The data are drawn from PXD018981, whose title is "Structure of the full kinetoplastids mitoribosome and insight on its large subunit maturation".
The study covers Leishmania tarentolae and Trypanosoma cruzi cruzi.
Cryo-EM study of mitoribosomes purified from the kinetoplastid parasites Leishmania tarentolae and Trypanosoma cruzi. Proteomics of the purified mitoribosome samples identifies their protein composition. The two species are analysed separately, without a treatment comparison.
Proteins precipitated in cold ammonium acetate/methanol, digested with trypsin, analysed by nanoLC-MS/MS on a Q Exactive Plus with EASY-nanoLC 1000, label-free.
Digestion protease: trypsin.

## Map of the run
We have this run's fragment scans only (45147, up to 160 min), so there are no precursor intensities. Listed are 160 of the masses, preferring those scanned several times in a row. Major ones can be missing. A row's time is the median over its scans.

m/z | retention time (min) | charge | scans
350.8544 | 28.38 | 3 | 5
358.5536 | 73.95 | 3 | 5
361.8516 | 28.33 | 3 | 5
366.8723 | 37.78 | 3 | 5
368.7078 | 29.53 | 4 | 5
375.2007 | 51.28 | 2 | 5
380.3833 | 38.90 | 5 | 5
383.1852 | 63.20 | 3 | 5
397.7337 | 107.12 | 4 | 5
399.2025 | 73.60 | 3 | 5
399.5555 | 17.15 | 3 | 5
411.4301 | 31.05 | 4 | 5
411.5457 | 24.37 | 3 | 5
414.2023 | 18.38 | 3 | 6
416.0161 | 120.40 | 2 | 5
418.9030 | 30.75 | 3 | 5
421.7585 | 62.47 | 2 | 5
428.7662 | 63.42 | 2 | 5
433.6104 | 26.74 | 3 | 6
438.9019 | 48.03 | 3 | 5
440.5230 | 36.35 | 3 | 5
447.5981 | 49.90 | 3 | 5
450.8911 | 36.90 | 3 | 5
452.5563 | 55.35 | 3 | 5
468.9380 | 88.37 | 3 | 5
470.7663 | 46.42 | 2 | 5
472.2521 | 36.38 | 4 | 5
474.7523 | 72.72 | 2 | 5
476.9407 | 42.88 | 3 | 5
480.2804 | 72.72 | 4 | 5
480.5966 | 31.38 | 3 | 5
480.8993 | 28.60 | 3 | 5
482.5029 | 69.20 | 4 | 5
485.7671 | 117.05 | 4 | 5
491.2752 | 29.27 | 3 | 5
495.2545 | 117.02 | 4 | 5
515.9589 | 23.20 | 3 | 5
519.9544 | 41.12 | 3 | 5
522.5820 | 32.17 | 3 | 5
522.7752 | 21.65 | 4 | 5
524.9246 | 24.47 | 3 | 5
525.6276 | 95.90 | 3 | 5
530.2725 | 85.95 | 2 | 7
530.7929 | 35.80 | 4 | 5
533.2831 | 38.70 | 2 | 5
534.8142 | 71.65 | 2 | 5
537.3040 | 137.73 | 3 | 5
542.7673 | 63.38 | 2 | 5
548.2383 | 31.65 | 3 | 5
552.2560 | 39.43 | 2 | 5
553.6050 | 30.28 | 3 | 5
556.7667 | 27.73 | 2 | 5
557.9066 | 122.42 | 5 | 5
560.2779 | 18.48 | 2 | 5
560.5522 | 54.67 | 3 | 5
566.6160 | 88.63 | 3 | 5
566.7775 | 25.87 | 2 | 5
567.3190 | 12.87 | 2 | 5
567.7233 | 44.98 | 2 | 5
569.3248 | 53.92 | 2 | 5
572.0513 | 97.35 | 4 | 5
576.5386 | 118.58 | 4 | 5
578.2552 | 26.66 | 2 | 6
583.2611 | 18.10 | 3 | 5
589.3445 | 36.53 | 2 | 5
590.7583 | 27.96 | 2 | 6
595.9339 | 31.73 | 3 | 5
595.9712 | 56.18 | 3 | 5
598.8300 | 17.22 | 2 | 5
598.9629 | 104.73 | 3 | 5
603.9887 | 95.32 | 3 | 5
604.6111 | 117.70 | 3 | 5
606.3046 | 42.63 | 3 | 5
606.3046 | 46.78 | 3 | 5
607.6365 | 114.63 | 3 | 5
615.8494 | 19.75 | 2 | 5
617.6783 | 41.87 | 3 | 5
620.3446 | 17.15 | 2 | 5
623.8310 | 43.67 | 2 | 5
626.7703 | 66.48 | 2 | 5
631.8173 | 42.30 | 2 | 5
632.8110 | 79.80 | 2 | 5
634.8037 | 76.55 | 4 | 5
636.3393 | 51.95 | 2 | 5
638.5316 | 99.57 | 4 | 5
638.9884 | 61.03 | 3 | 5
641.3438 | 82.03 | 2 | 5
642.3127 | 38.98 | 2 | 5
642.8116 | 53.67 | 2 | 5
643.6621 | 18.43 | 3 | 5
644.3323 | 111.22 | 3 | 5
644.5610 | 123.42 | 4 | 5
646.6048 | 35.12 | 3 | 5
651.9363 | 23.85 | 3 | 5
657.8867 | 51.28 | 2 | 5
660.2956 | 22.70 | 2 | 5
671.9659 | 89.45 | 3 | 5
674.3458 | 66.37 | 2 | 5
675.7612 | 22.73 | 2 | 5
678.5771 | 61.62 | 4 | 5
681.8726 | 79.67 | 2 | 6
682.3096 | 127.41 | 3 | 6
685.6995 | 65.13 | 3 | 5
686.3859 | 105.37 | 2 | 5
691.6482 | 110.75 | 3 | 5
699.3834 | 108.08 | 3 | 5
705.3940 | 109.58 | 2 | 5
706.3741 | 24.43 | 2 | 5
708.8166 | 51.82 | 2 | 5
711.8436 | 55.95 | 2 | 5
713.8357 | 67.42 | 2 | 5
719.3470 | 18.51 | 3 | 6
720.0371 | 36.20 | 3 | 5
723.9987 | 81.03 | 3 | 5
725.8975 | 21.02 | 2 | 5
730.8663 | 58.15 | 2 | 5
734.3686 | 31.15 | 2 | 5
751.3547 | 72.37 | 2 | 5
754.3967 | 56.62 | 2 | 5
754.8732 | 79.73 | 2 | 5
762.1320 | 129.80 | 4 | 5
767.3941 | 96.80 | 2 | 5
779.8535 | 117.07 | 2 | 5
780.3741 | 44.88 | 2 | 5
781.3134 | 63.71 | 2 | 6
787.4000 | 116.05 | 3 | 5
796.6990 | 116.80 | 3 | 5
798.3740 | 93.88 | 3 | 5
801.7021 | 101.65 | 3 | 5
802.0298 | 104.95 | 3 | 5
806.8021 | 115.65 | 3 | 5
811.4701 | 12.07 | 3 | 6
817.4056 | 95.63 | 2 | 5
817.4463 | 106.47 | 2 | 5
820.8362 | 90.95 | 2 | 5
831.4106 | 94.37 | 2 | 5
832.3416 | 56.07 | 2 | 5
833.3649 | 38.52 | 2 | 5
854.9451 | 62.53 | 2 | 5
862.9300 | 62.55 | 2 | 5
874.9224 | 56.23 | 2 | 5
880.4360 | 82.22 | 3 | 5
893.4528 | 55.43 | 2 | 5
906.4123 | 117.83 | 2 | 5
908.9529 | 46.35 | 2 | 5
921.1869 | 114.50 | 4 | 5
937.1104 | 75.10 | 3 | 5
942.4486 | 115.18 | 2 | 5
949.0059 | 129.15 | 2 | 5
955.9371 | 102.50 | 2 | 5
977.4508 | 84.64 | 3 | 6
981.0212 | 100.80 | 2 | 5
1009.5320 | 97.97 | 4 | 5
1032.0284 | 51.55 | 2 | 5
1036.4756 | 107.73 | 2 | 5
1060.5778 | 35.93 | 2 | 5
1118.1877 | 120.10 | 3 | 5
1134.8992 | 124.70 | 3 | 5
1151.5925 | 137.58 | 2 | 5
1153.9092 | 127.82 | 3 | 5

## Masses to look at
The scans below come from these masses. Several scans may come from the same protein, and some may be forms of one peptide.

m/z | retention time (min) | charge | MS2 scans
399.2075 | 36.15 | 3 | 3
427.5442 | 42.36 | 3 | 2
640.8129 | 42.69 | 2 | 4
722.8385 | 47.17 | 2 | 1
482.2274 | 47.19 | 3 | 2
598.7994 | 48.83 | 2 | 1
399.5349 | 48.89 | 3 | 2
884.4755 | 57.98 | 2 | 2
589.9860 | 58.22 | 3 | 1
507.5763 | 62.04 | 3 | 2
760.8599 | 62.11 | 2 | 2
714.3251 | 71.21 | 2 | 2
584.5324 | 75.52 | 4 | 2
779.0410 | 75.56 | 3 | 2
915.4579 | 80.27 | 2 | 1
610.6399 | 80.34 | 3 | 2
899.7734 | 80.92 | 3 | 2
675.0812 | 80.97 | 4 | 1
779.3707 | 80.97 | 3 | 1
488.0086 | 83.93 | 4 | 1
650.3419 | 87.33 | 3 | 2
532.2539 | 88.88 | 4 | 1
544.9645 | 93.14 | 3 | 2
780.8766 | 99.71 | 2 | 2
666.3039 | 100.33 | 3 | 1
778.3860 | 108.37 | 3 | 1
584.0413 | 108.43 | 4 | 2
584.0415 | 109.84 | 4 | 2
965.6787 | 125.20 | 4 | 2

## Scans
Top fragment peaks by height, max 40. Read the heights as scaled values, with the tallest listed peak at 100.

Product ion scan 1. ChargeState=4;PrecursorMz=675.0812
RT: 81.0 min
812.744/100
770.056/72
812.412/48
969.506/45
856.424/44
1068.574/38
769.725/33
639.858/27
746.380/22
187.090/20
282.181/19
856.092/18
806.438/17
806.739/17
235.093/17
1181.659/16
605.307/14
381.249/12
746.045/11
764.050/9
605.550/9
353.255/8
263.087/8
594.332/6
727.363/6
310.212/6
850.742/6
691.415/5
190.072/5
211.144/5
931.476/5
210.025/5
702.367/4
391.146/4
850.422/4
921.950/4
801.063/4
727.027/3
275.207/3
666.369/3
Assigned peaks:
ion	m/z
a2	235.093
b2	263.087
b3	391.146
y5	594.332
y19^3	702.367
y20^3	746.045
y20^3 13C	746.380
y21^3	769.725
y21^3 13C	770.056
y22^3	812.412
y22^3 13C	812.744
y23^3	856.092
y23^3 13C	856.424
y17^2	931.476
Rank 1: MMQAMSRPLNADRTITGNDGRFSK [90%]
Protein: Enoyl-CoA hydratase/isomerase domain-containing protein (C3747_85g224, A0A2V2WJM7, Trypanosoma cruzi)

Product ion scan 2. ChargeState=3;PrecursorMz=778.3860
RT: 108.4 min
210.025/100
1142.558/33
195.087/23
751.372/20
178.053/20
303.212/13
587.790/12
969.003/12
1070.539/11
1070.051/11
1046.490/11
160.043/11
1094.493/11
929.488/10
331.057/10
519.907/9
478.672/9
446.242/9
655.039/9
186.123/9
Assigned peaks:
ion	m/z
b2	195.087
y2	303.212
b12-NH3^2	587.790
y6	751.372
y17^2	969.003
y9	1142.558
Rank 1: GHSN[+0.9840]GRVPGLNTPFFGEFDRK [90%]
Protein: Enoyl-CoA hydratase/isomerase domain-containing protein (C3747_85g224, A0A2V2WJM7, Trypanosoma cruzi)

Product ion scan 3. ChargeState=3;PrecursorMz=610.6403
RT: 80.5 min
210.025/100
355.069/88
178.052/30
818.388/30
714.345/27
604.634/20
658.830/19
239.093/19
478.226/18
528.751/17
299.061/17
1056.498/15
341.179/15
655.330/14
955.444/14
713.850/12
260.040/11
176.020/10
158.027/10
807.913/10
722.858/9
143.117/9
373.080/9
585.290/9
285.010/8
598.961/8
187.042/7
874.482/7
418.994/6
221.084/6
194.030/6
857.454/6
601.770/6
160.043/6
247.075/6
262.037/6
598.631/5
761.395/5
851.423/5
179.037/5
Assigned peaks:
ion	m/z
y7^2	478.226
y8^2	528.751
y9^2	585.290
prec-H2O^3	604.634
y5	655.330
y10^2	658.830
y11-H2O^2	713.850
y11-NH3^2	714.345
y11^2	722.858
y13^2	807.913
y6	818.388
y14^2	851.423
b8-H2O	857.454
y7	955.444
y8	1056.498
Rank 1: QSGIQFLTHYNTHQR [99%]
Protein: Enoyl-CoA hydratase/isomerase domain-containing protein (C3747_85g224, A0A2V2WJM7, Trypanosoma cruzi)

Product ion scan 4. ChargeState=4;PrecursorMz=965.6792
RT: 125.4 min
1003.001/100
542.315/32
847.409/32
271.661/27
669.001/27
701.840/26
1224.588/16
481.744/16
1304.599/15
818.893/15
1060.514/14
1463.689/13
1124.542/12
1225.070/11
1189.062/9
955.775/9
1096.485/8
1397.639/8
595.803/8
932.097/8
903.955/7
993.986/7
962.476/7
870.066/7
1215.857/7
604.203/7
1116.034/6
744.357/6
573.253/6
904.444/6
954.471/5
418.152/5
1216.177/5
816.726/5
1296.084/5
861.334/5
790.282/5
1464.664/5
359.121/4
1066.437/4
Assigned peaks:
ion	m/z
y4^2	271.661
int DNE	359.121
int AWC[+57.0215]	418.152
y8^2	481.744
y4	542.315
b5	573.253
y10^2	595.803
y18^3	669.001
y12^2	701.840
y22^3	816.726
y14^2	818.893
y15^2	847.409
y23^3	870.066
y16^2	903.955
y24^3	932.097
y17^2	954.471
y25^3	955.775
y8	962.476
y18-H2O^2	993.986
y18^2	1003.001
y19^2	1060.514
b10	1066.437
y29^3	1096.485
y20-NH3^2	1116.034
y20^2	1124.542
y21^2	1189.062
y32^3	1215.857
y22^2	1224.588
y23-NH3^2	1296.084
y23^2	1304.599
y24^2	1397.639
Rank 1: TLDNEGDSYAWC[+57.0215]AEQDPTLGPHPDLDASFDPNRR [99%]
Protein: Enoyl-CoA hydratase/isomerase domain-containing protein (C3747_85g224, A0A2V2WJM7, Trypanosoma cruzi)

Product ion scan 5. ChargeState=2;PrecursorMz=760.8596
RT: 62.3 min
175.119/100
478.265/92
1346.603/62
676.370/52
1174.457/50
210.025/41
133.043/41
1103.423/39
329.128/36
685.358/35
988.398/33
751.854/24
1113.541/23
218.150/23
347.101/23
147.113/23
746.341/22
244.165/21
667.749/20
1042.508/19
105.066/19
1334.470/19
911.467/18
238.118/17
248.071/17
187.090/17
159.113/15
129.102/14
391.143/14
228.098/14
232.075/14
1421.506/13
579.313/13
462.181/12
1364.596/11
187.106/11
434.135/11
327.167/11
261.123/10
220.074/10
Assigned peaks:
ion	m/z
y1	175.119
b3	391.143
b4	462.181
y6	685.358
prec-H2O^2	751.854
y8-NH3	911.467
y9-NH3	1042.508
y10-NH3	1113.541
b12	1346.603
Rank 1: MMQAMSRPLNADR [90%]
Protein: Enoyl-CoA hydratase/isomerase domain-containing protein (C3747_85g224, A0A2V2WJM7, Trypanosoma cruzi)

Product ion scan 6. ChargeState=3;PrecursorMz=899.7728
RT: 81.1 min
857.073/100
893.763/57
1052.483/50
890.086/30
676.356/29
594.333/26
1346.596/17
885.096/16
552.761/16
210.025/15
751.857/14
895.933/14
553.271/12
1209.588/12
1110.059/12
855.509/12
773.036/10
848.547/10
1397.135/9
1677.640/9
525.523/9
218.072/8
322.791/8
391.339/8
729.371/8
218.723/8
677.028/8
Assigned peaks:
ion	m/z
y5	594.333
y12^2	676.356
b13^2	751.857
prec-H2O^3	893.763
b19^2	1052.483
y20-NH3^2	1110.059
y22-NH3^2	1209.588
b12	1346.596
Rank 1: MMQAMSRPLNADRTITGNDGRFSK [60%] / none of these [40%]
Protein: Enoyl-CoA hydratase/isomerase domain-containing protein (C3747_85g224, A0A2V2WJM7, Trypanosoma cruzi), if the peptide is right

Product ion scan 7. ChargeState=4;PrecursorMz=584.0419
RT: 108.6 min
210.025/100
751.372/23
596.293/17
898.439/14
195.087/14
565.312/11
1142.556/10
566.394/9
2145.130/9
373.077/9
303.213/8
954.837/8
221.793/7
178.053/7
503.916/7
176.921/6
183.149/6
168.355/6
The same neutral mass as scan 2, in a different charge state and at about the same time. Recurring here: scan 2's b2, y2, y6 and y9.
Assigned peaks:
ion	m/z
b2	195.087
y2	303.213
y4	565.312
b12^2	596.293
y6	751.372
y7	898.439
y9	1142.556
Rank 1: GHSN[+0.9840]GRVPGLNTPFFGEFDRK [80%] / GHSNGRVPGLN[+0.9840]TPFFGEFDRK [10%]
Protein: Enoyl-CoA hydratase/isomerase domain-containing protein (C3747_85g224, A0A2V2WJM7, Trypanosoma cruzi)

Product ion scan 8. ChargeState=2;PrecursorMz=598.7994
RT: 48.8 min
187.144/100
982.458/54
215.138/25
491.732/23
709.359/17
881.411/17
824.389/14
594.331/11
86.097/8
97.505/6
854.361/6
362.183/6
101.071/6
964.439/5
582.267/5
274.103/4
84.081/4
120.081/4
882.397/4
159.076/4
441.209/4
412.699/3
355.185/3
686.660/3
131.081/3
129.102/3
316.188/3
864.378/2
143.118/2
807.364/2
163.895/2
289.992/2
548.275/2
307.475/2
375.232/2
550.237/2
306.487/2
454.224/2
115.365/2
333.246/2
Assigned peaks:
ion	m/z
imm(K-NH3)	84.081
imm(L/I)	86.097
imm(F)	120.081
y1-H2O	129.102
int TG-CO	131.081
int TG	159.076
a2	187.144
b2	215.138
int TGN[+0.9840]	274.103
b3	316.188
y6^2	355.185
y7^2	412.699
y8^2	441.209
y9^2	491.732
y10^2	548.275
y5	594.331
y6	709.359
y7-NH3	807.364
y7	824.389
y8-NH3	864.378
y8	881.411
y9-H2O	964.439
y9	982.458
Rank 1: TITGN[+0.9840]DGRFSK [99%]
Protein: Enoyl-CoA hydratase/isomerase domain-containing protein (C3747_85g224, A0A2V2WJM7, Trypanosoma cruzi)

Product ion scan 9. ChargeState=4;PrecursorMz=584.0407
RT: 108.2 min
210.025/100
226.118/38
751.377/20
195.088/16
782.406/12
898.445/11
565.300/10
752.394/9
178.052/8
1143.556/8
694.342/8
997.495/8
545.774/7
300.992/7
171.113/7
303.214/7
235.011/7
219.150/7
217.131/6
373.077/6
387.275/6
Same neutral mass as scan 2, in a different charge state and at about the same time. Recurring here: that scan's b2, y2 and y6.
Assigned peaks:
ion	m/z
b2	195.088
y2	303.214
b11^2	545.774
y6	751.377
y7	898.445
Rank 1: GHSN[+0.9840]GRVPGLNTPFFGEFDRK [70%] / GHSNGRVPGLN[+0.9840]TPFFGEFDRK [20%]
Protein: Enoyl-CoA hydratase/isomerase domain-containing protein (C3747_85g224, A0A2V2WJM7, Trypanosoma cruzi)

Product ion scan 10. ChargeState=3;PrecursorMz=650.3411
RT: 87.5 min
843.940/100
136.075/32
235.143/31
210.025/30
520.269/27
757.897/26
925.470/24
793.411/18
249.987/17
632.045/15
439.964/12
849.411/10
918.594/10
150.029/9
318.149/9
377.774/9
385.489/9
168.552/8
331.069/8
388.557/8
Assigned peaks:
ion	m/z
imm(Y)	136.075
a2	235.143
y5^2	318.149
y4	520.269
y13^2	757.897
y14^2	793.411
y15^2	843.940
y16^2	925.470
Rank 1: VYTAPRPLMALTN[+0.9840]GKC[+57.0215]R [90%]
Protein: Enoyl-CoA hydratase/isomerase domain-containing protein (C3747_85g224, A0A2V2WJM7, Trypanosoma cruzi)

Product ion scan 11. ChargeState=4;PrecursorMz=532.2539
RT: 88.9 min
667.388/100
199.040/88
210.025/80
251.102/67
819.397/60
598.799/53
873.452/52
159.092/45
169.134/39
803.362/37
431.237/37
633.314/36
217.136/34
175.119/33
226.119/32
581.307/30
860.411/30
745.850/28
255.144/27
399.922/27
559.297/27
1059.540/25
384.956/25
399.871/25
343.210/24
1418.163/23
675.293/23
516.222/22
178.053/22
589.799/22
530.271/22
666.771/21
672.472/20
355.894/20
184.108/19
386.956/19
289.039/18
Assigned peaks:
ion	m/z
imm(W)	159.092
y1	175.119
b2-H2O	226.119
y4	431.237
y9^2	530.271
y5	559.297
y10-H2O^2	589.799
y10^2	598.799
y12^2	745.850
y13^2	803.362
y8	873.452
y9	1059.540
Rank 1: KDYIDYMHWGKEQGQAR as its M+1 isotope [99%]
Protein: Enoyl-CoA hydratase/isomerase domain-containing protein (C3747_85g224, A0A2V2WJM7, Trypanosoma cruzi)

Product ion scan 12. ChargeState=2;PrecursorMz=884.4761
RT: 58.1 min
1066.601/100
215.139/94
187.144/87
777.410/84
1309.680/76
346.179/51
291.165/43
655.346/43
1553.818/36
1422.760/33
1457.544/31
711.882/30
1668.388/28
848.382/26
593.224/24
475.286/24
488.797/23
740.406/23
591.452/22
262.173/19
Assigned peaks:
ion	m/z
a2	187.144
b2	215.139
y3	291.165
b3	346.179
y5	475.286
y12^2	655.346
y13^2	711.882
y7	740.406
y14^2	777.410
y10	1066.601
y12	1309.680
y13	1422.760
y14	1553.818
Rank 1: TIMINEPKTHQALSGK [90%]
Protein: Enoyl-CoA hydratase/isomerase domain-containing protein (C3747_85g224, A0A2V2WJM7, Trypanosoma cruzi)

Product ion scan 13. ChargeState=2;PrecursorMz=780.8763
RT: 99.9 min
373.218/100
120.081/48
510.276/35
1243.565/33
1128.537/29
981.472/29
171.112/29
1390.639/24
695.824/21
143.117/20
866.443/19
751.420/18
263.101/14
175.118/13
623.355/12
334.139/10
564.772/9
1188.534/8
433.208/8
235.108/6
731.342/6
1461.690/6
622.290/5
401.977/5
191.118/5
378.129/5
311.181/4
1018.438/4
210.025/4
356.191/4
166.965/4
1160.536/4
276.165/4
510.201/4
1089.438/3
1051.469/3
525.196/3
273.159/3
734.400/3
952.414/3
Assigned peaks:
ion	m/z
imm(F)	120.081
a2	143.117
b2	171.112
y1	175.118
int FD-CO	235.108
int FD	263.101
y2	276.165
int AFD	334.139
y3-NH3	356.191
y3	373.218
int DFD	378.129
b4	433.208
y4	510.276
int FDFD	525.196
y9^2	564.772
y10^2	622.290
y5	623.355
y11^2	695.824
y12^2	731.342
y6-NH3	734.400
y6	751.420
y7	866.443
y8	981.472
b9	1051.469
y9	1128.537
a10	1160.536
b10	1188.534
y10	1243.565
y11	1390.639
y12	1461.690
Rank 1: VAFDFDDQLHPTR [99%]
Protein: Enoyl-CoA hydratase/isomerase domain-containing protein (C3747_85g224, A0A2V2WJM7, Trypanosoma cruzi)

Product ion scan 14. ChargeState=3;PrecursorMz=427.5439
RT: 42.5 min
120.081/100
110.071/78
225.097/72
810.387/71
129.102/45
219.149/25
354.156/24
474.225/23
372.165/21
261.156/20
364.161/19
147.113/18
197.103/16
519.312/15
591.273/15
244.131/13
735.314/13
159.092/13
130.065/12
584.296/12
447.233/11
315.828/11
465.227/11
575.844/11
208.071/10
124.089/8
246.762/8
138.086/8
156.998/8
Assigned peaks:
ion	m/z
imm(H)	110.071
imm(F)	120.081
y1-H2O	129.102
y1	147.113
imm(W)	159.092
int SH-CO	197.103
a2	219.149
int SH	225.097
y2-NH3	244.131
y2	261.156
int FSH-H2O	354.156
int HPE	364.161
int FSH	372.165
y3	447.233
y7-H2O^2	465.227
y7^2	474.225
y4	584.296
y9^2	591.273
y6	810.387
Rank 1: VFSHPEHWNK [99%]
Protein: Enoyl-CoA hydratase/isomerase domain-containing protein (C3747_85g224, A0A2V2WJM7, Trypanosoma cruzi)

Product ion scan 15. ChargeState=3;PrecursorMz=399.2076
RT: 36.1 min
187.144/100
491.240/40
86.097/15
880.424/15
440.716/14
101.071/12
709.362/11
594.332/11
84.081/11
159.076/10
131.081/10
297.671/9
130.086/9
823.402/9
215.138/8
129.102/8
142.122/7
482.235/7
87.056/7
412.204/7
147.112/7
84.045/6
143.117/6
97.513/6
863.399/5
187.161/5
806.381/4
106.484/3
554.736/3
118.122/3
Against scan 8, this peptide measures about 0.98 Da lighter. Shared peaks include scan 8's b2, y5 and y6. Moved by the same mass, divided by the ion's charge: scan 8's y7 to 823.402, y7^2 to 412.204, y8 to 880.424, y8^2 to 440.716, y9^2 to 491.240.
Assigned peaks:
ion	m/z
imm(K-NH3)	84.081
imm(L/I)	86.097
imm(N)	87.056
y1-H2O	129.102
y1-NH3	130.086
int TG-CO	131.081
y1	147.112
int TG	159.076
a2	187.144
b2	215.138
y5^2	297.671
y7^2	412.204
y8^2	440.716
y9-H2O^2	482.235
y9^2	491.240
y5	594.332
y6	709.362
y7-NH3	806.381
y7	823.402
y8-NH3	863.399
y8	880.424
Rank 1: TITGNDGRFSK [99%]
Protein: Enoyl-CoA hydratase/isomerase domain-containing protein (C3747_85g224, A0A2V2WJM7, Trypanosoma cruzi)

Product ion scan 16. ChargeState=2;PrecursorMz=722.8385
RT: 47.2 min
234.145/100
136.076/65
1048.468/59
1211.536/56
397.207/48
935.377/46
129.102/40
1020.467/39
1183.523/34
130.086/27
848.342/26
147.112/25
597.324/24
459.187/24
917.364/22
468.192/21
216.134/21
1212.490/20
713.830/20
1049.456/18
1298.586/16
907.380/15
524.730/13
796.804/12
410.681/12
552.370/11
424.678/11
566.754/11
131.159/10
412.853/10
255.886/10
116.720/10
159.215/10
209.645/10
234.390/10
Assigned peaks:
ion	m/z
y1-H2O	129.102
y1-NH3	130.086
imm(Y)	136.076
y1	147.112
y2-H2O	216.134
y2	234.145
y3	397.207
b8^2	424.678
b9-H2O^2	459.187
b9^2	468.192
b10^2	524.730
y5	597.324
prec-H2O^2	713.830
b8	848.342
a9	907.380
b9-H2O	917.364
b9	935.377
a10	1020.467
b10	1048.468
b11	1211.536
b12	1298.586
Rank 1: C[+57.0215]RGTGC[+57.0215]GVSLYSK [90%]
Protein: Enoyl-CoA hydratase/isomerase domain-containing protein (C3747_85g224, A0A2V2WJM7, Trypanosoma cruzi)

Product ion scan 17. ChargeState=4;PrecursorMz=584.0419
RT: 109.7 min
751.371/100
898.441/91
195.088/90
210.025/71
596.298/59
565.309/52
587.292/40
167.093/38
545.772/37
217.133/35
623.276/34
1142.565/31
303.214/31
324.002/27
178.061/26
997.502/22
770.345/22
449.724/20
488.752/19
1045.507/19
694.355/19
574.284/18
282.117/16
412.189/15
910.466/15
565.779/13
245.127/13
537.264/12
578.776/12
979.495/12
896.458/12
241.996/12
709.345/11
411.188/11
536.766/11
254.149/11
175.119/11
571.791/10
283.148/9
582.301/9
Same neutral mass as scan 2, at another charge. Recurring here: that scan's b2, y2, y6 and y9.
Assigned peaks:
ion	m/z
a2	167.093
b2	195.088
int PF-CO	217.133
int PF	245.127
int VPG	254.149
b3	282.117
y2	303.214
y7^2	449.724
b10^2	488.752
b11-H2O^2	536.766
b11-NH3^2	537.264
b11^2	545.772
y4	565.309
y9^2	571.791
b12-H2O^2	587.292
b12^2	596.298
y5	694.355
b7	709.345
y6	751.371
y7	898.441
y8	1045.507
y9	1142.565
Rank 1: GHSN[+0.9840]GRVPGLNTPFFGEFDRK [90%]
Protein: Enoyl-CoA hydratase/isomerase domain-containing protein (C3747_85g224, A0A2V2WJM7, Trypanosoma cruzi)

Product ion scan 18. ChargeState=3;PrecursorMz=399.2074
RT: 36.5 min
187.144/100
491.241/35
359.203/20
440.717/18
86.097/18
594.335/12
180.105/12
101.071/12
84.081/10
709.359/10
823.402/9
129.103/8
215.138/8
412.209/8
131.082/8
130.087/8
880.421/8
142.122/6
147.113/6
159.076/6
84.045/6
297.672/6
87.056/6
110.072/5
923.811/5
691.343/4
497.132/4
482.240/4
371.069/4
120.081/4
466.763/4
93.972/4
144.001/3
The same precursor as scan 15 and at about the same time. The peaks in common include scan 15's y5, y5^2, y6, y7, y7^2, y8, y8^2 and y9^2.
Assigned peaks:
ion	m/z
imm(K-NH3)	84.081
imm(L/I)	86.097
imm(N)	87.056
imm(F)	120.081
y1-H2O	129.103
y1-NH3	130.087
int TG-CO	131.082
y1	147.113
int TG	159.076
a2	187.144
b2	215.138
y5^2	297.672
y7^2	412.209
y8^2	440.717
y9-H2O^2	482.240
y9^2	491.241
y5	594.335
y6-H2O	691.343
y6	709.359
y7	823.402
y8	880.421
Rank 1: TITGNDGRFSK [99%]
Protein: Enoyl-CoA hydratase/isomerase domain-containing protein (C3747_85g224, A0A2V2WJM7, Trypanosoma cruzi)

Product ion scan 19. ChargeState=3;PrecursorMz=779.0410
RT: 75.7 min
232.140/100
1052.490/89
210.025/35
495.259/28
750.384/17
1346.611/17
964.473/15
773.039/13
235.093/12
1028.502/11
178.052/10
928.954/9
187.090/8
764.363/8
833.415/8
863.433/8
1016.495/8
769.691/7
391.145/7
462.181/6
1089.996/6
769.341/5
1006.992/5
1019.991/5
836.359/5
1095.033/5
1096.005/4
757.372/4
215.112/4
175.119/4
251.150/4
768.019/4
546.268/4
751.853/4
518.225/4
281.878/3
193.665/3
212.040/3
Relative to scan 1, this peptide measures about 362.19 Da lighter. The peaks in common include scan 1's b3. Moved by the same mass, divided by the ion's charge: scan 1's y5 to 232.140 (y2 here), y17^2 to 750.384 (y14^2 here).
Assigned peaks:
ion	m/z
y1	175.119
y2-NH3	215.112
y2	232.140
a2	235.093
b3	391.145
b4	462.181
y9^2	495.259
y5	518.225
y14^2	750.384
b13^2	751.853
prec-H2O^3	773.039
y8	833.415
b7	836.359
y16-NH3^2	863.433
b17-H2O^2	928.954
y18-NH3^2	964.473
b9-H2O	1028.502
b19^2	1052.490
b12	1346.611
Rank 1: MMQAMSRPLNADRTITGNDGR [90%]
Protein: Enoyl-CoA hydratase/isomerase domain-containing protein (C3747_85g224, A0A2V2WJM7, Trypanosoma cruzi)

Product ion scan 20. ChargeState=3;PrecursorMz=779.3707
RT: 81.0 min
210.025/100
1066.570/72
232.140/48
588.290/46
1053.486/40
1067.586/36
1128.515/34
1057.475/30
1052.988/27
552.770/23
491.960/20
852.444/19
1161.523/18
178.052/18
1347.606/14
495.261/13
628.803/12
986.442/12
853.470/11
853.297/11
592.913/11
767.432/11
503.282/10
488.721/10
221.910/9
Relative to scan 19, this peptide measures about 0.99 Da heavier. Shared peaks include that scan's y2 and y9^2. Moved by the same mass, divided by the ion's charge: scan 19's b12 to 1347.606, b19^2 to 1052.988.
Assigned peaks:
ion	m/z
y2	232.140
y9^2	495.261
y10^2	552.770
y11^2	588.290
b19^2	1052.988
b19^2 13C	1053.486
b10	1161.523
b12	1347.606
Rank 1: MMQAMSRPLN[+0.9840]ADRTITGNDGR [60%] / none of these [40%]
Protein: Enoyl-CoA hydratase/isomerase domain-containing protein (C3747_85g224, A0A2V2WJM7, Trypanosoma cruzi), if the peptide is right

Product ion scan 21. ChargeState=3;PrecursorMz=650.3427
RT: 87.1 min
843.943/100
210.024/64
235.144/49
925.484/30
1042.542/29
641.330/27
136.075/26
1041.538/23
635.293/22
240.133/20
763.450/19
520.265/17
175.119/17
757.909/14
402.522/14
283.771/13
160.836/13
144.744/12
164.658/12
The same precursor as scan 10 and at about the same time. Shared peaks include scan 10's y4, y13^2, y15^2 and y16^2.
Assigned peaks:
ion	m/z
imm(Y)	136.075
y1	175.119
a2	235.144
y4	520.265
y5	635.293
y13^2	757.909
y15^2	843.943
y16^2	925.484
Rank 1: VYTAPRPLMALTN[+0.9840]GKC[+57.0215]R [90%]
Protein: Enoyl-CoA hydratase/isomerase domain-containing protein (C3747_85g224, A0A2V2WJM7, Trypanosoma cruzi)

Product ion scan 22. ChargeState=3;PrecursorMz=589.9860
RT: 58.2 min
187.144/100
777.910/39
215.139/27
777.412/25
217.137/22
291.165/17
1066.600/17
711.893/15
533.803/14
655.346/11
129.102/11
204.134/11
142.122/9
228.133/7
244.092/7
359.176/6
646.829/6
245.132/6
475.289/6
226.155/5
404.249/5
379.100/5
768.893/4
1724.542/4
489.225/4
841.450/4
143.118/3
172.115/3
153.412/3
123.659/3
Same neutral mass as scan 12, at another charge and at about the same time. Shared peaks include that scan's b2, y3, y5, y10, y12^2, y13^2 and y14^2.
Assigned peaks:
ion	m/z
y1-H2O	129.102
a2	187.144
y2	204.134
b2	215.139
int IM-CO	217.137
int PK	226.155
int IN	228.133
int NE	244.092
int IM	245.132
y3	291.165
int MIN	359.176
y4	404.249
y5	475.289
y10^2	533.803
y12-NH3^2	646.829
y12^2	655.346
y13^2	711.893
y14-NH3^2	768.893
y14^2	777.412
y14^2 13C	777.910
y8	841.450
y10	1066.600
Rank 1: TIMINEPKTHQALSGK [99%]
Protein: Enoyl-CoA hydratase/isomerase domain-containing protein (C3747_85g224, A0A2V2WJM7, Trypanosoma cruzi)

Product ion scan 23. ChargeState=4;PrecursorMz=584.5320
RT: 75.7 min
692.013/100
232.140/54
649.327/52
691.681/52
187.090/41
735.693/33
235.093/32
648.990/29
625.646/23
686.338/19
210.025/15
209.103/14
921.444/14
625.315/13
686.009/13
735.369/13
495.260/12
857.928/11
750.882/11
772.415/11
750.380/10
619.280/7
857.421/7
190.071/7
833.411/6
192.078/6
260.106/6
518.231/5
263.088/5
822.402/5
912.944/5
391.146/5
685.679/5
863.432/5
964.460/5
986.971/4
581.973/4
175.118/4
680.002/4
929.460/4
Same neutral mass as scan 19, at another charge and at about the same time. Recurring here: that scan's b3, y1, y2, y5, y8, y9^2 and y14^2.
Assigned peaks:
ion	m/z
y1	175.118
y2	232.140
a2	235.093
int MQ	260.106
b2	263.088
b3	391.146
y9^2	495.260
y5	518.231
y6	619.280
y17^3	625.315
y17^3 13C	625.646
y18^3	648.990
y18^3 13C	649.327
y19^3	691.681
y19^3 13C	692.013
y14^2	750.380
y14^2 13C	750.882
y8	833.411
y16-NH3^2	863.432
Rank 1: MMQAMSRPLNADRTITGNDGR [99%]
Protein: Enoyl-CoA hydratase/isomerase domain-containing protein (C3747_85g224, A0A2V2WJM7, Trypanosoma cruzi)

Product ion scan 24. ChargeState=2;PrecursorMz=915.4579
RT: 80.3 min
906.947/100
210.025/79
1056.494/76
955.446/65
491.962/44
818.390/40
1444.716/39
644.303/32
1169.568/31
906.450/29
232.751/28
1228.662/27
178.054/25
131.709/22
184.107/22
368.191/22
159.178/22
Same neutral mass as scan 3, at another charge and at about the same time. Shared peaks include scan 3's y6, y7 and y8.
Assigned peaks:
ion	m/z
b4-H2O	368.191
b6-NH3	644.303
y6	818.390
prec-H2O^2	906.450
prec-NH3^2	906.947
y7	955.446
y8	1056.494
y9	1169.568
y11	1444.716
Rank 1: QSGIQFLTHYNTHQR [90%]
Protein: Enoyl-CoA hydratase/isomerase domain-containing protein (C3747_85g224, A0A2V2WJM7, Trypanosoma cruzi)

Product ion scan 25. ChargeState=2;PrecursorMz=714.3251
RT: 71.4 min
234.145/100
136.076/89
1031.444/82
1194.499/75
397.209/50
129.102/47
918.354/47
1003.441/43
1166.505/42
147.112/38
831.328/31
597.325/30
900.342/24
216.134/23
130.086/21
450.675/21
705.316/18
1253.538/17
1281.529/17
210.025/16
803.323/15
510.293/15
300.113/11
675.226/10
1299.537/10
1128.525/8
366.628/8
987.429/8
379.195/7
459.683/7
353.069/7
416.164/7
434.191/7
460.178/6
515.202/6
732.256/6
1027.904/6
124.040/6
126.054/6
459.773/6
Against scan 16, this peptide measures about 17.03 Da lighter. Shared peaks include scan 16's y1, y2, y3 and y5. Shifted by that mass, divided by the ion's charge: scan 16's b8 to 831.328, b8^2 to 416.164, b9 to 918.354, b9^2 to 459.683, b10 to 1031.444.
Assigned peaks:
ion	m/z
y1-H2O	129.102
y1-NH3	130.086
imm(Y)	136.076
y1	147.112
y2-H2O	216.134
y2	234.145
b2	300.113
b7^2	366.628
y3-H2O	379.195
y3	397.209
b8^2	416.164
b9-H2O^2	450.675
b9^2	459.683
y4	510.293
b5	515.202
y5	597.325
b6	675.226
prec-H2O^2	705.316
b7	732.256
a8	803.323
b8	831.328
b9-H2O	900.342
b9	918.354
a10	1003.441
b10	1031.444
y11	1128.525
a11	1166.505
b11	1194.499
a12	1253.538
b12	1281.529
Rank 1: C[+39.9949]RGTGC[+57.0215]GVSLYSK [75%] / none of these [25%]
Protein: Enoyl-CoA hydratase/isomerase domain-containing protein (C3747_85g224, A0A2V2WJM7, Trypanosoma cruzi), if the peptide is right

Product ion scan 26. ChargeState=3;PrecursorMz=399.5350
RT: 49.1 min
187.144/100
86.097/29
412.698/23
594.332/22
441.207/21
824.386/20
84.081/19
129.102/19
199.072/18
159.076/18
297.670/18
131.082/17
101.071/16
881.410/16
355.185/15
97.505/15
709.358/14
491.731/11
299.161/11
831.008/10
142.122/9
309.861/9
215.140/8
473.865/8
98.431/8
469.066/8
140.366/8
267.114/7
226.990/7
Same neutral mass as scan 8, at another charge and at about the same time. Recurring here: that scan's y5, y6, y6^2, y7, y7^2, y8, y8^2 and y9^2.
Assigned peaks:
ion	m/z
imm(K-NH3)	84.081
imm(L/I)	86.097
y1-H2O	129.102
int TG-CO	131.082
int TG	159.076
a2	187.144
b2	215.140
y5^2	297.670
y6^2	355.185
y7^2	412.698
y8^2	441.207
y9^2	491.731
y5	594.332
y6	709.358
y7	824.386
y8	881.410
Rank 1: TITGN[+0.9840]DGRFSK [99%]
Protein: Enoyl-CoA hydratase/isomerase domain-containing protein (C3747_85g224, A0A2V2WJM7, Trypanosoma cruzi)

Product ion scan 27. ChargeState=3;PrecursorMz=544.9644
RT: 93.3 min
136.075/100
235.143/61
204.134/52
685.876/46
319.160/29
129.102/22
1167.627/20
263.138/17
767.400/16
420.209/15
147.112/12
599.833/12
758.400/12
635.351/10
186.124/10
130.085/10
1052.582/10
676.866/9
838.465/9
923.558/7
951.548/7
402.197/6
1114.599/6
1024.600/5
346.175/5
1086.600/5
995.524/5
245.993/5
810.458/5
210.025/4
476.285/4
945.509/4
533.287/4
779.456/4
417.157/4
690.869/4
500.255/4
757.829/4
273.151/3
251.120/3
Relative to scan 10, the neutral mass is about 316.13 Da lighter. Moved by the same mass, divided by the ion's charge: scan 10's y4 to 204.134 (y2 here), y13^2 to 599.833 (y11^2 here), y14^2 to 635.351 (y12^2 here), y15^2 to 685.876 (y13^2 here), y16^2 to 767.400 (y14^2 here).
Assigned peaks:
ion	m/z
y1-H2O	129.102
y1-NH3	130.085
imm(Y)	136.075
y1	147.112
y2-H2O	186.124
y2	204.134
a2	235.143
b2	263.138
y3	319.160
b3-H2O	346.175
y4-H2O	402.197
y4	420.209
y5	533.287
y11^2	599.833
y12^2	635.351
y13-H2O^2	676.866
y13^2	685.876
y14-H2O^2	758.400
y14^2	767.400
y9	945.509
Rank 1: VYTAPRPLMALTN[+0.9840]GK [99%]
Protein: Enoyl-CoA hydratase/isomerase domain-containing protein (C3747_85g224, A0A2V2WJM7, Trypanosoma cruzi)

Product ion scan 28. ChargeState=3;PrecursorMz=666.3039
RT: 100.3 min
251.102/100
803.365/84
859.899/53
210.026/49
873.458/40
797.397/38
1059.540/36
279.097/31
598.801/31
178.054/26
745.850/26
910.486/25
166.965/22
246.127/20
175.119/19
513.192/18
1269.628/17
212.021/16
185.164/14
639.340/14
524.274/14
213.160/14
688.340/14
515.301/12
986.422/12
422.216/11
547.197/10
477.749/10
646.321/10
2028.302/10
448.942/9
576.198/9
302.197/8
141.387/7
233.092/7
Assigned peaks:
ion	m/z
y1	175.119
a2	251.102
b2	279.097
int DYMH	547.197
y10^2	598.801
y6	688.340
y12^2	745.850
y13^2	803.365
y14^2	859.899
y8	873.458
y9	1059.540
Rank 1: DYIDYMHWGKEQGQAR [99%]
Protein: Enoyl-CoA hydratase/isomerase domain-containing protein (C3747_85g224, A0A2V2WJM7, Trypanosoma cruzi)

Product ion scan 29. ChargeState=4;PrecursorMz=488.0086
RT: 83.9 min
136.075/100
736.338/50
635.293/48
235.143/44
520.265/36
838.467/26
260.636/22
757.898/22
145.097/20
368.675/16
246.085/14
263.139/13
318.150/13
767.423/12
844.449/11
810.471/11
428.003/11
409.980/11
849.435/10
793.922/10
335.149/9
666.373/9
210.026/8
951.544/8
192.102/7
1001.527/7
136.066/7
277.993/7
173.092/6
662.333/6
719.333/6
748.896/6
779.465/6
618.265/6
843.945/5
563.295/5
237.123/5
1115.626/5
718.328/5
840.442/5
Same neutral mass as scan 21, at another charge, but 3 min earlier. Recurring here: that scan's y4, y5, y13^2 and y15^2.
Assigned peaks:
ion	m/z
imm(Y)	136.075
int TA-CO	145.097
int TA	173.092
a2	235.143
y4^2	260.636
b2	263.139
y5^2	318.150
y2	335.149
y6^2	368.675
y4	520.265
y5-NH3	618.265
y5	635.293
int PRPLMA	666.373
y6-H2O	718.328
y6	736.338
y13-H2O^2	748.896
y13^2	757.898
b7-H2O	767.423
y15^2	843.945
Rank 1: VYTAPRPLMALTN[+0.9840]GKC[+57.0215]R [90%]
Protein: Enoyl-CoA hydratase/isomerase domain-containing protein (C3747_85g224, A0A2V2WJM7, Trypanosoma cruzi)

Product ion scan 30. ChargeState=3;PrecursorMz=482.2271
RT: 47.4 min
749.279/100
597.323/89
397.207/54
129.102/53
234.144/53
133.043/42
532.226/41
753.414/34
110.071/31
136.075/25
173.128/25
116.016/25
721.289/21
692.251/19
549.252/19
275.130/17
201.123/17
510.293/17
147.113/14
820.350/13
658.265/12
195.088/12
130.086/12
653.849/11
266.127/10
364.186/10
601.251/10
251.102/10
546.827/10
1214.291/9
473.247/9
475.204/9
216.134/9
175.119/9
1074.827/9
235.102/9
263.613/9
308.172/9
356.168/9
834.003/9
Same neutral mass as scan 16, in a different charge state and at about the same time. The peaks in common include that scan's y1, y2, y3 and y5.
Assigned peaks:
ion	m/z
y1-H2O	129.102
y1-NH3	130.086
a1	133.043
imm(Y)	136.075
y1	147.113
int SL-CO	173.128
int SL	201.123
y2-H2O	216.134
y2	234.144
int YS	251.102
int SLY	364.186
y3	397.207
b4	475.204
y4	510.293
b5	532.226
y5	597.323
a7	721.289
b7	749.279
y7	753.414
Rank 1: C[+57.0215]RGTGC[+57.0215]GVSLYSK [99%]
Protein: Enoyl-CoA hydratase/isomerase domain-containing protein (C3747_85g224, A0A2V2WJM7, Trypanosoma cruzi)

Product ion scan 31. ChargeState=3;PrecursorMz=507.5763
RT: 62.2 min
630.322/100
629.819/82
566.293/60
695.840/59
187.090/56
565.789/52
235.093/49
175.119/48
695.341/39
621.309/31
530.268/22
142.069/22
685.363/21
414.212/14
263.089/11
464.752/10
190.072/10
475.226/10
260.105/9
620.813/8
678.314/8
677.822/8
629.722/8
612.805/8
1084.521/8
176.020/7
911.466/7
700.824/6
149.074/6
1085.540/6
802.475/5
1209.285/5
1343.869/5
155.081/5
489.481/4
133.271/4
Assigned peaks:
ion	m/z
y1	175.119
a2	235.093
int MQ	260.105
b2	263.089
y8^2	464.752
y4	475.226
y9^2	530.268
y10^2	565.789
y10^2 13C	566.293
y11-H2O^2	620.813
y11-NH3^2	621.309
y11^2	629.819
y11^2 13C	630.322
y6	685.363
y12^2	695.341
y12^2 13C	695.840
y8-NH3	911.466
Rank 1: MMQAMSRPLNADR [99%]
Protein: Enoyl-CoA hydratase/isomerase domain-containing protein (C3747_85g224, A0A2V2WJM7, Trypanosoma cruzi)

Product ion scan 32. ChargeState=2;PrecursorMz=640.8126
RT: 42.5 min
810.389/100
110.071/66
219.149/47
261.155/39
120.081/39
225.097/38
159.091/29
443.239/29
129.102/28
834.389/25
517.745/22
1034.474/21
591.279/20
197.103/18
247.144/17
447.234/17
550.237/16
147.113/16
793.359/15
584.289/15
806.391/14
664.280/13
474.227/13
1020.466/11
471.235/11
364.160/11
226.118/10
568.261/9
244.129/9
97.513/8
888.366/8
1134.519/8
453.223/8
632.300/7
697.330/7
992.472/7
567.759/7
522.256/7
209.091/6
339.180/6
Same neutral mass as scan 14, at another charge and at about the same time. Shared peaks include that scan's y1, y2, y3, y4, y6, y7^2 and y9^2.
Assigned peaks:
ion	m/z
imm(H)	110.071
imm(F)	120.081
y1-H2O	129.102
y1	147.113
imm(W)	159.091
int SH-CO	197.103
a2	219.149
int SH	225.097
y2-NH3	244.129
b2	247.144
y2	261.155
int HPE	364.160
a4	443.239
y3	447.234
b4-H2O	453.223
b4	471.235
y7^2	474.227
y8^2	517.745
int PEHW	550.237
b9^2	567.759
b9^2 13C	568.261
y4	584.289
y9^2	591.279
prec-NH3^2	632.300
int PEHWN	664.280
b6	697.330
y6-NH3	793.359
a7	806.391
y6	810.389
b7	834.389
a8	992.472
b8	1020.466
y8	1034.474
b9	1134.519
Rank 1: VFSHPEHWNK [99%]
Protein: Enoyl-CoA hydratase/isomerase domain-containing protein (C3747_85g224, A0A2V2WJM7, Trypanosoma cruzi)

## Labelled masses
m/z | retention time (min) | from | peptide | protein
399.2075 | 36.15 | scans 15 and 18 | TITGNDGRFSK | Enoyl-CoA hydratase/isomerase domain-containing protein (A0A2V2WJM7)
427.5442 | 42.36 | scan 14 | VFSHPEHWNK | Enoyl-CoA hydratase/isomerase domain-containing protein (A0A2V2WJM7)
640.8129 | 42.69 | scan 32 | VFSHPEHWNK | Enoyl-CoA hydratase/isomerase domain-containing protein (A0A2V2WJM7)
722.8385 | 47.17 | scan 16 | C[+57.0215]RGTGC[+57.0215]GVSLYSK | Enoyl-CoA hydratase/isomerase domain-containing protein (A0A2V2WJM7)
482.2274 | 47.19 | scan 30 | C[+57.0215]RGTGC[+57.0215]GVSLYSK | Enoyl-CoA hydratase/isomerase domain-containing protein (A0A2V2WJM7)
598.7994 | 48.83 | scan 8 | TITGN[+0.9840]DGRFSK | Enoyl-CoA hydratase/isomerase domain-containing protein (A0A2V2WJM7)
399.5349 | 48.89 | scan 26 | TITGN[+0.9840]DGRFSK | Enoyl-CoA hydratase/isomerase domain-containing protein (A0A2V2WJM7)
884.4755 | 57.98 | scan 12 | TIMINEPKTHQALSGK | Enoyl-CoA hydratase/isomerase domain-containing protein (A0A2V2WJM7)
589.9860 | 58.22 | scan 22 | TIMINEPKTHQALSGK | Enoyl-CoA hydratase/isomerase domain-containing protein (A0A2V2WJM7)
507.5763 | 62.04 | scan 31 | MMQAMSRPLNADR | Enoyl-CoA hydratase/isomerase domain-containing protein (A0A2V2WJM7)
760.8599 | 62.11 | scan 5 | MMQAMSRPLNADR | Enoyl-CoA hydratase/isomerase domain-containing protein (A0A2V2WJM7)
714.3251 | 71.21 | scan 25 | C[+39.9949]RGTGC[+57.0215]GVSLYSK (uncertain) | Enoyl-CoA hydratase/isomerase domain-containing protein (A0A2V2WJM7), if the peptide is right
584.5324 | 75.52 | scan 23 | MMQAMSRPLNADRTITGNDGR | Enoyl-CoA hydratase/isomerase domain-containing protein (A0A2V2WJM7)
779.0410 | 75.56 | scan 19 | MMQAMSRPLNADRTITGNDGR | Enoyl-CoA hydratase/isomerase domain-containing protein (A0A2V2WJM7)
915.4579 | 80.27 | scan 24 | QSGIQFLTHYNTHQR | Enoyl-CoA hydratase/isomerase domain-containing protein (A0A2V2WJM7)
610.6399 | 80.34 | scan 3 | QSGIQFLTHYNTHQR | Enoyl-CoA hydratase/isomerase domain-containing protein (A0A2V2WJM7)
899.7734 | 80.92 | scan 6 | MMQAMSRPLNADRTITGNDGRFSK (uncertain) | Enoyl-CoA hydratase/isomerase domain-containing protein (A0A2V2WJM7), if the peptide is right
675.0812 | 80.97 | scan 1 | MMQAMSRPLNADRTITGNDGRFSK | Enoyl-CoA hydratase/isomerase domain-containing protein (A0A2V2WJM7)
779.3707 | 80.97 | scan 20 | MMQAMSRPLN[+0.9840]ADRTITGNDGR (uncertain) | Enoyl-CoA hydratase/isomerase domain-containing protein (A0A2V2WJM7), if the peptide is right
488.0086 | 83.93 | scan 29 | VYTAPRPLMALTN[+0.9840]GKC[+57.0215]R | Enoyl-CoA hydratase/isomerase domain-containing protein (A0A2V2WJM7)
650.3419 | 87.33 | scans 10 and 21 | VYTAPRPLMALTN[+0.9840]GKC[+57.0215]R | Enoyl-CoA hydratase/isomerase domain-containing protein (A0A2V2WJM7)
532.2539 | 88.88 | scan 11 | KDYIDYMHWGKEQGQAR as its M+1 isotope | Enoyl-CoA hydratase/isomerase domain-containing protein (A0A2V2WJM7)
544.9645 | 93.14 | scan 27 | VYTAPRPLMALTN[+0.9840]GK | Enoyl-CoA hydratase/isomerase domain-containing protein (A0A2V2WJM7)
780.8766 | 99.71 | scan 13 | VAFDFDDQLHPTR | Enoyl-CoA hydratase/isomerase domain-containing protein (A0A2V2WJM7)
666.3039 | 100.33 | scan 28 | DYIDYMHWGKEQGQAR | Enoyl-CoA hydratase/isomerase domain-containing protein (A0A2V2WJM7)
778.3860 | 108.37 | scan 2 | GHSN[+0.9840]GRVPGLNTPFFGEFDRK | Enoyl-CoA hydratase/isomerase domain-containing protein (A0A2V2WJM7)
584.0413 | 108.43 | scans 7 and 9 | GHSN[+0.9840]GRVPGLNTPFFGEFDRK (uncertain) | Enoyl-CoA hydratase/isomerase domain-containing protein (A0A2V2WJM7)
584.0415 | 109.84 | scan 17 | GHSN[+0.9840]GRVPGLNTPFFGEFDRK | Enoyl-CoA hydratase/isomerase domain-containing protein (A0A2V2WJM7)
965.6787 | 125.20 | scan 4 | TLDNEGDSYAWC[+57.0215]AEQDPTLGPHPDLDASFDPNRR | Enoyl-CoA hydratase/isomerase domain-containing protein (A0A2V2WJM7)

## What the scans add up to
- Scans 1, 2, 3, 4, 5, 7, 8, 9, 10, 11, 12, 13, 14, 15, 16, 17, 18, 19, 21, 22, 23, 24, 26, 27, 28, 29, 30, 31 and 32: 15 peptides of Enoyl-CoA hydratase/isomerase domain-containing protein (C3747_85g224, A0A2V2WJM7, Trypanosoma cruzi). These scans cover residues 57-71, 76-92, 100-156, 200-260 and 376-403 of its 1181 residues. Scans 6, 20 and 25 may belong here too.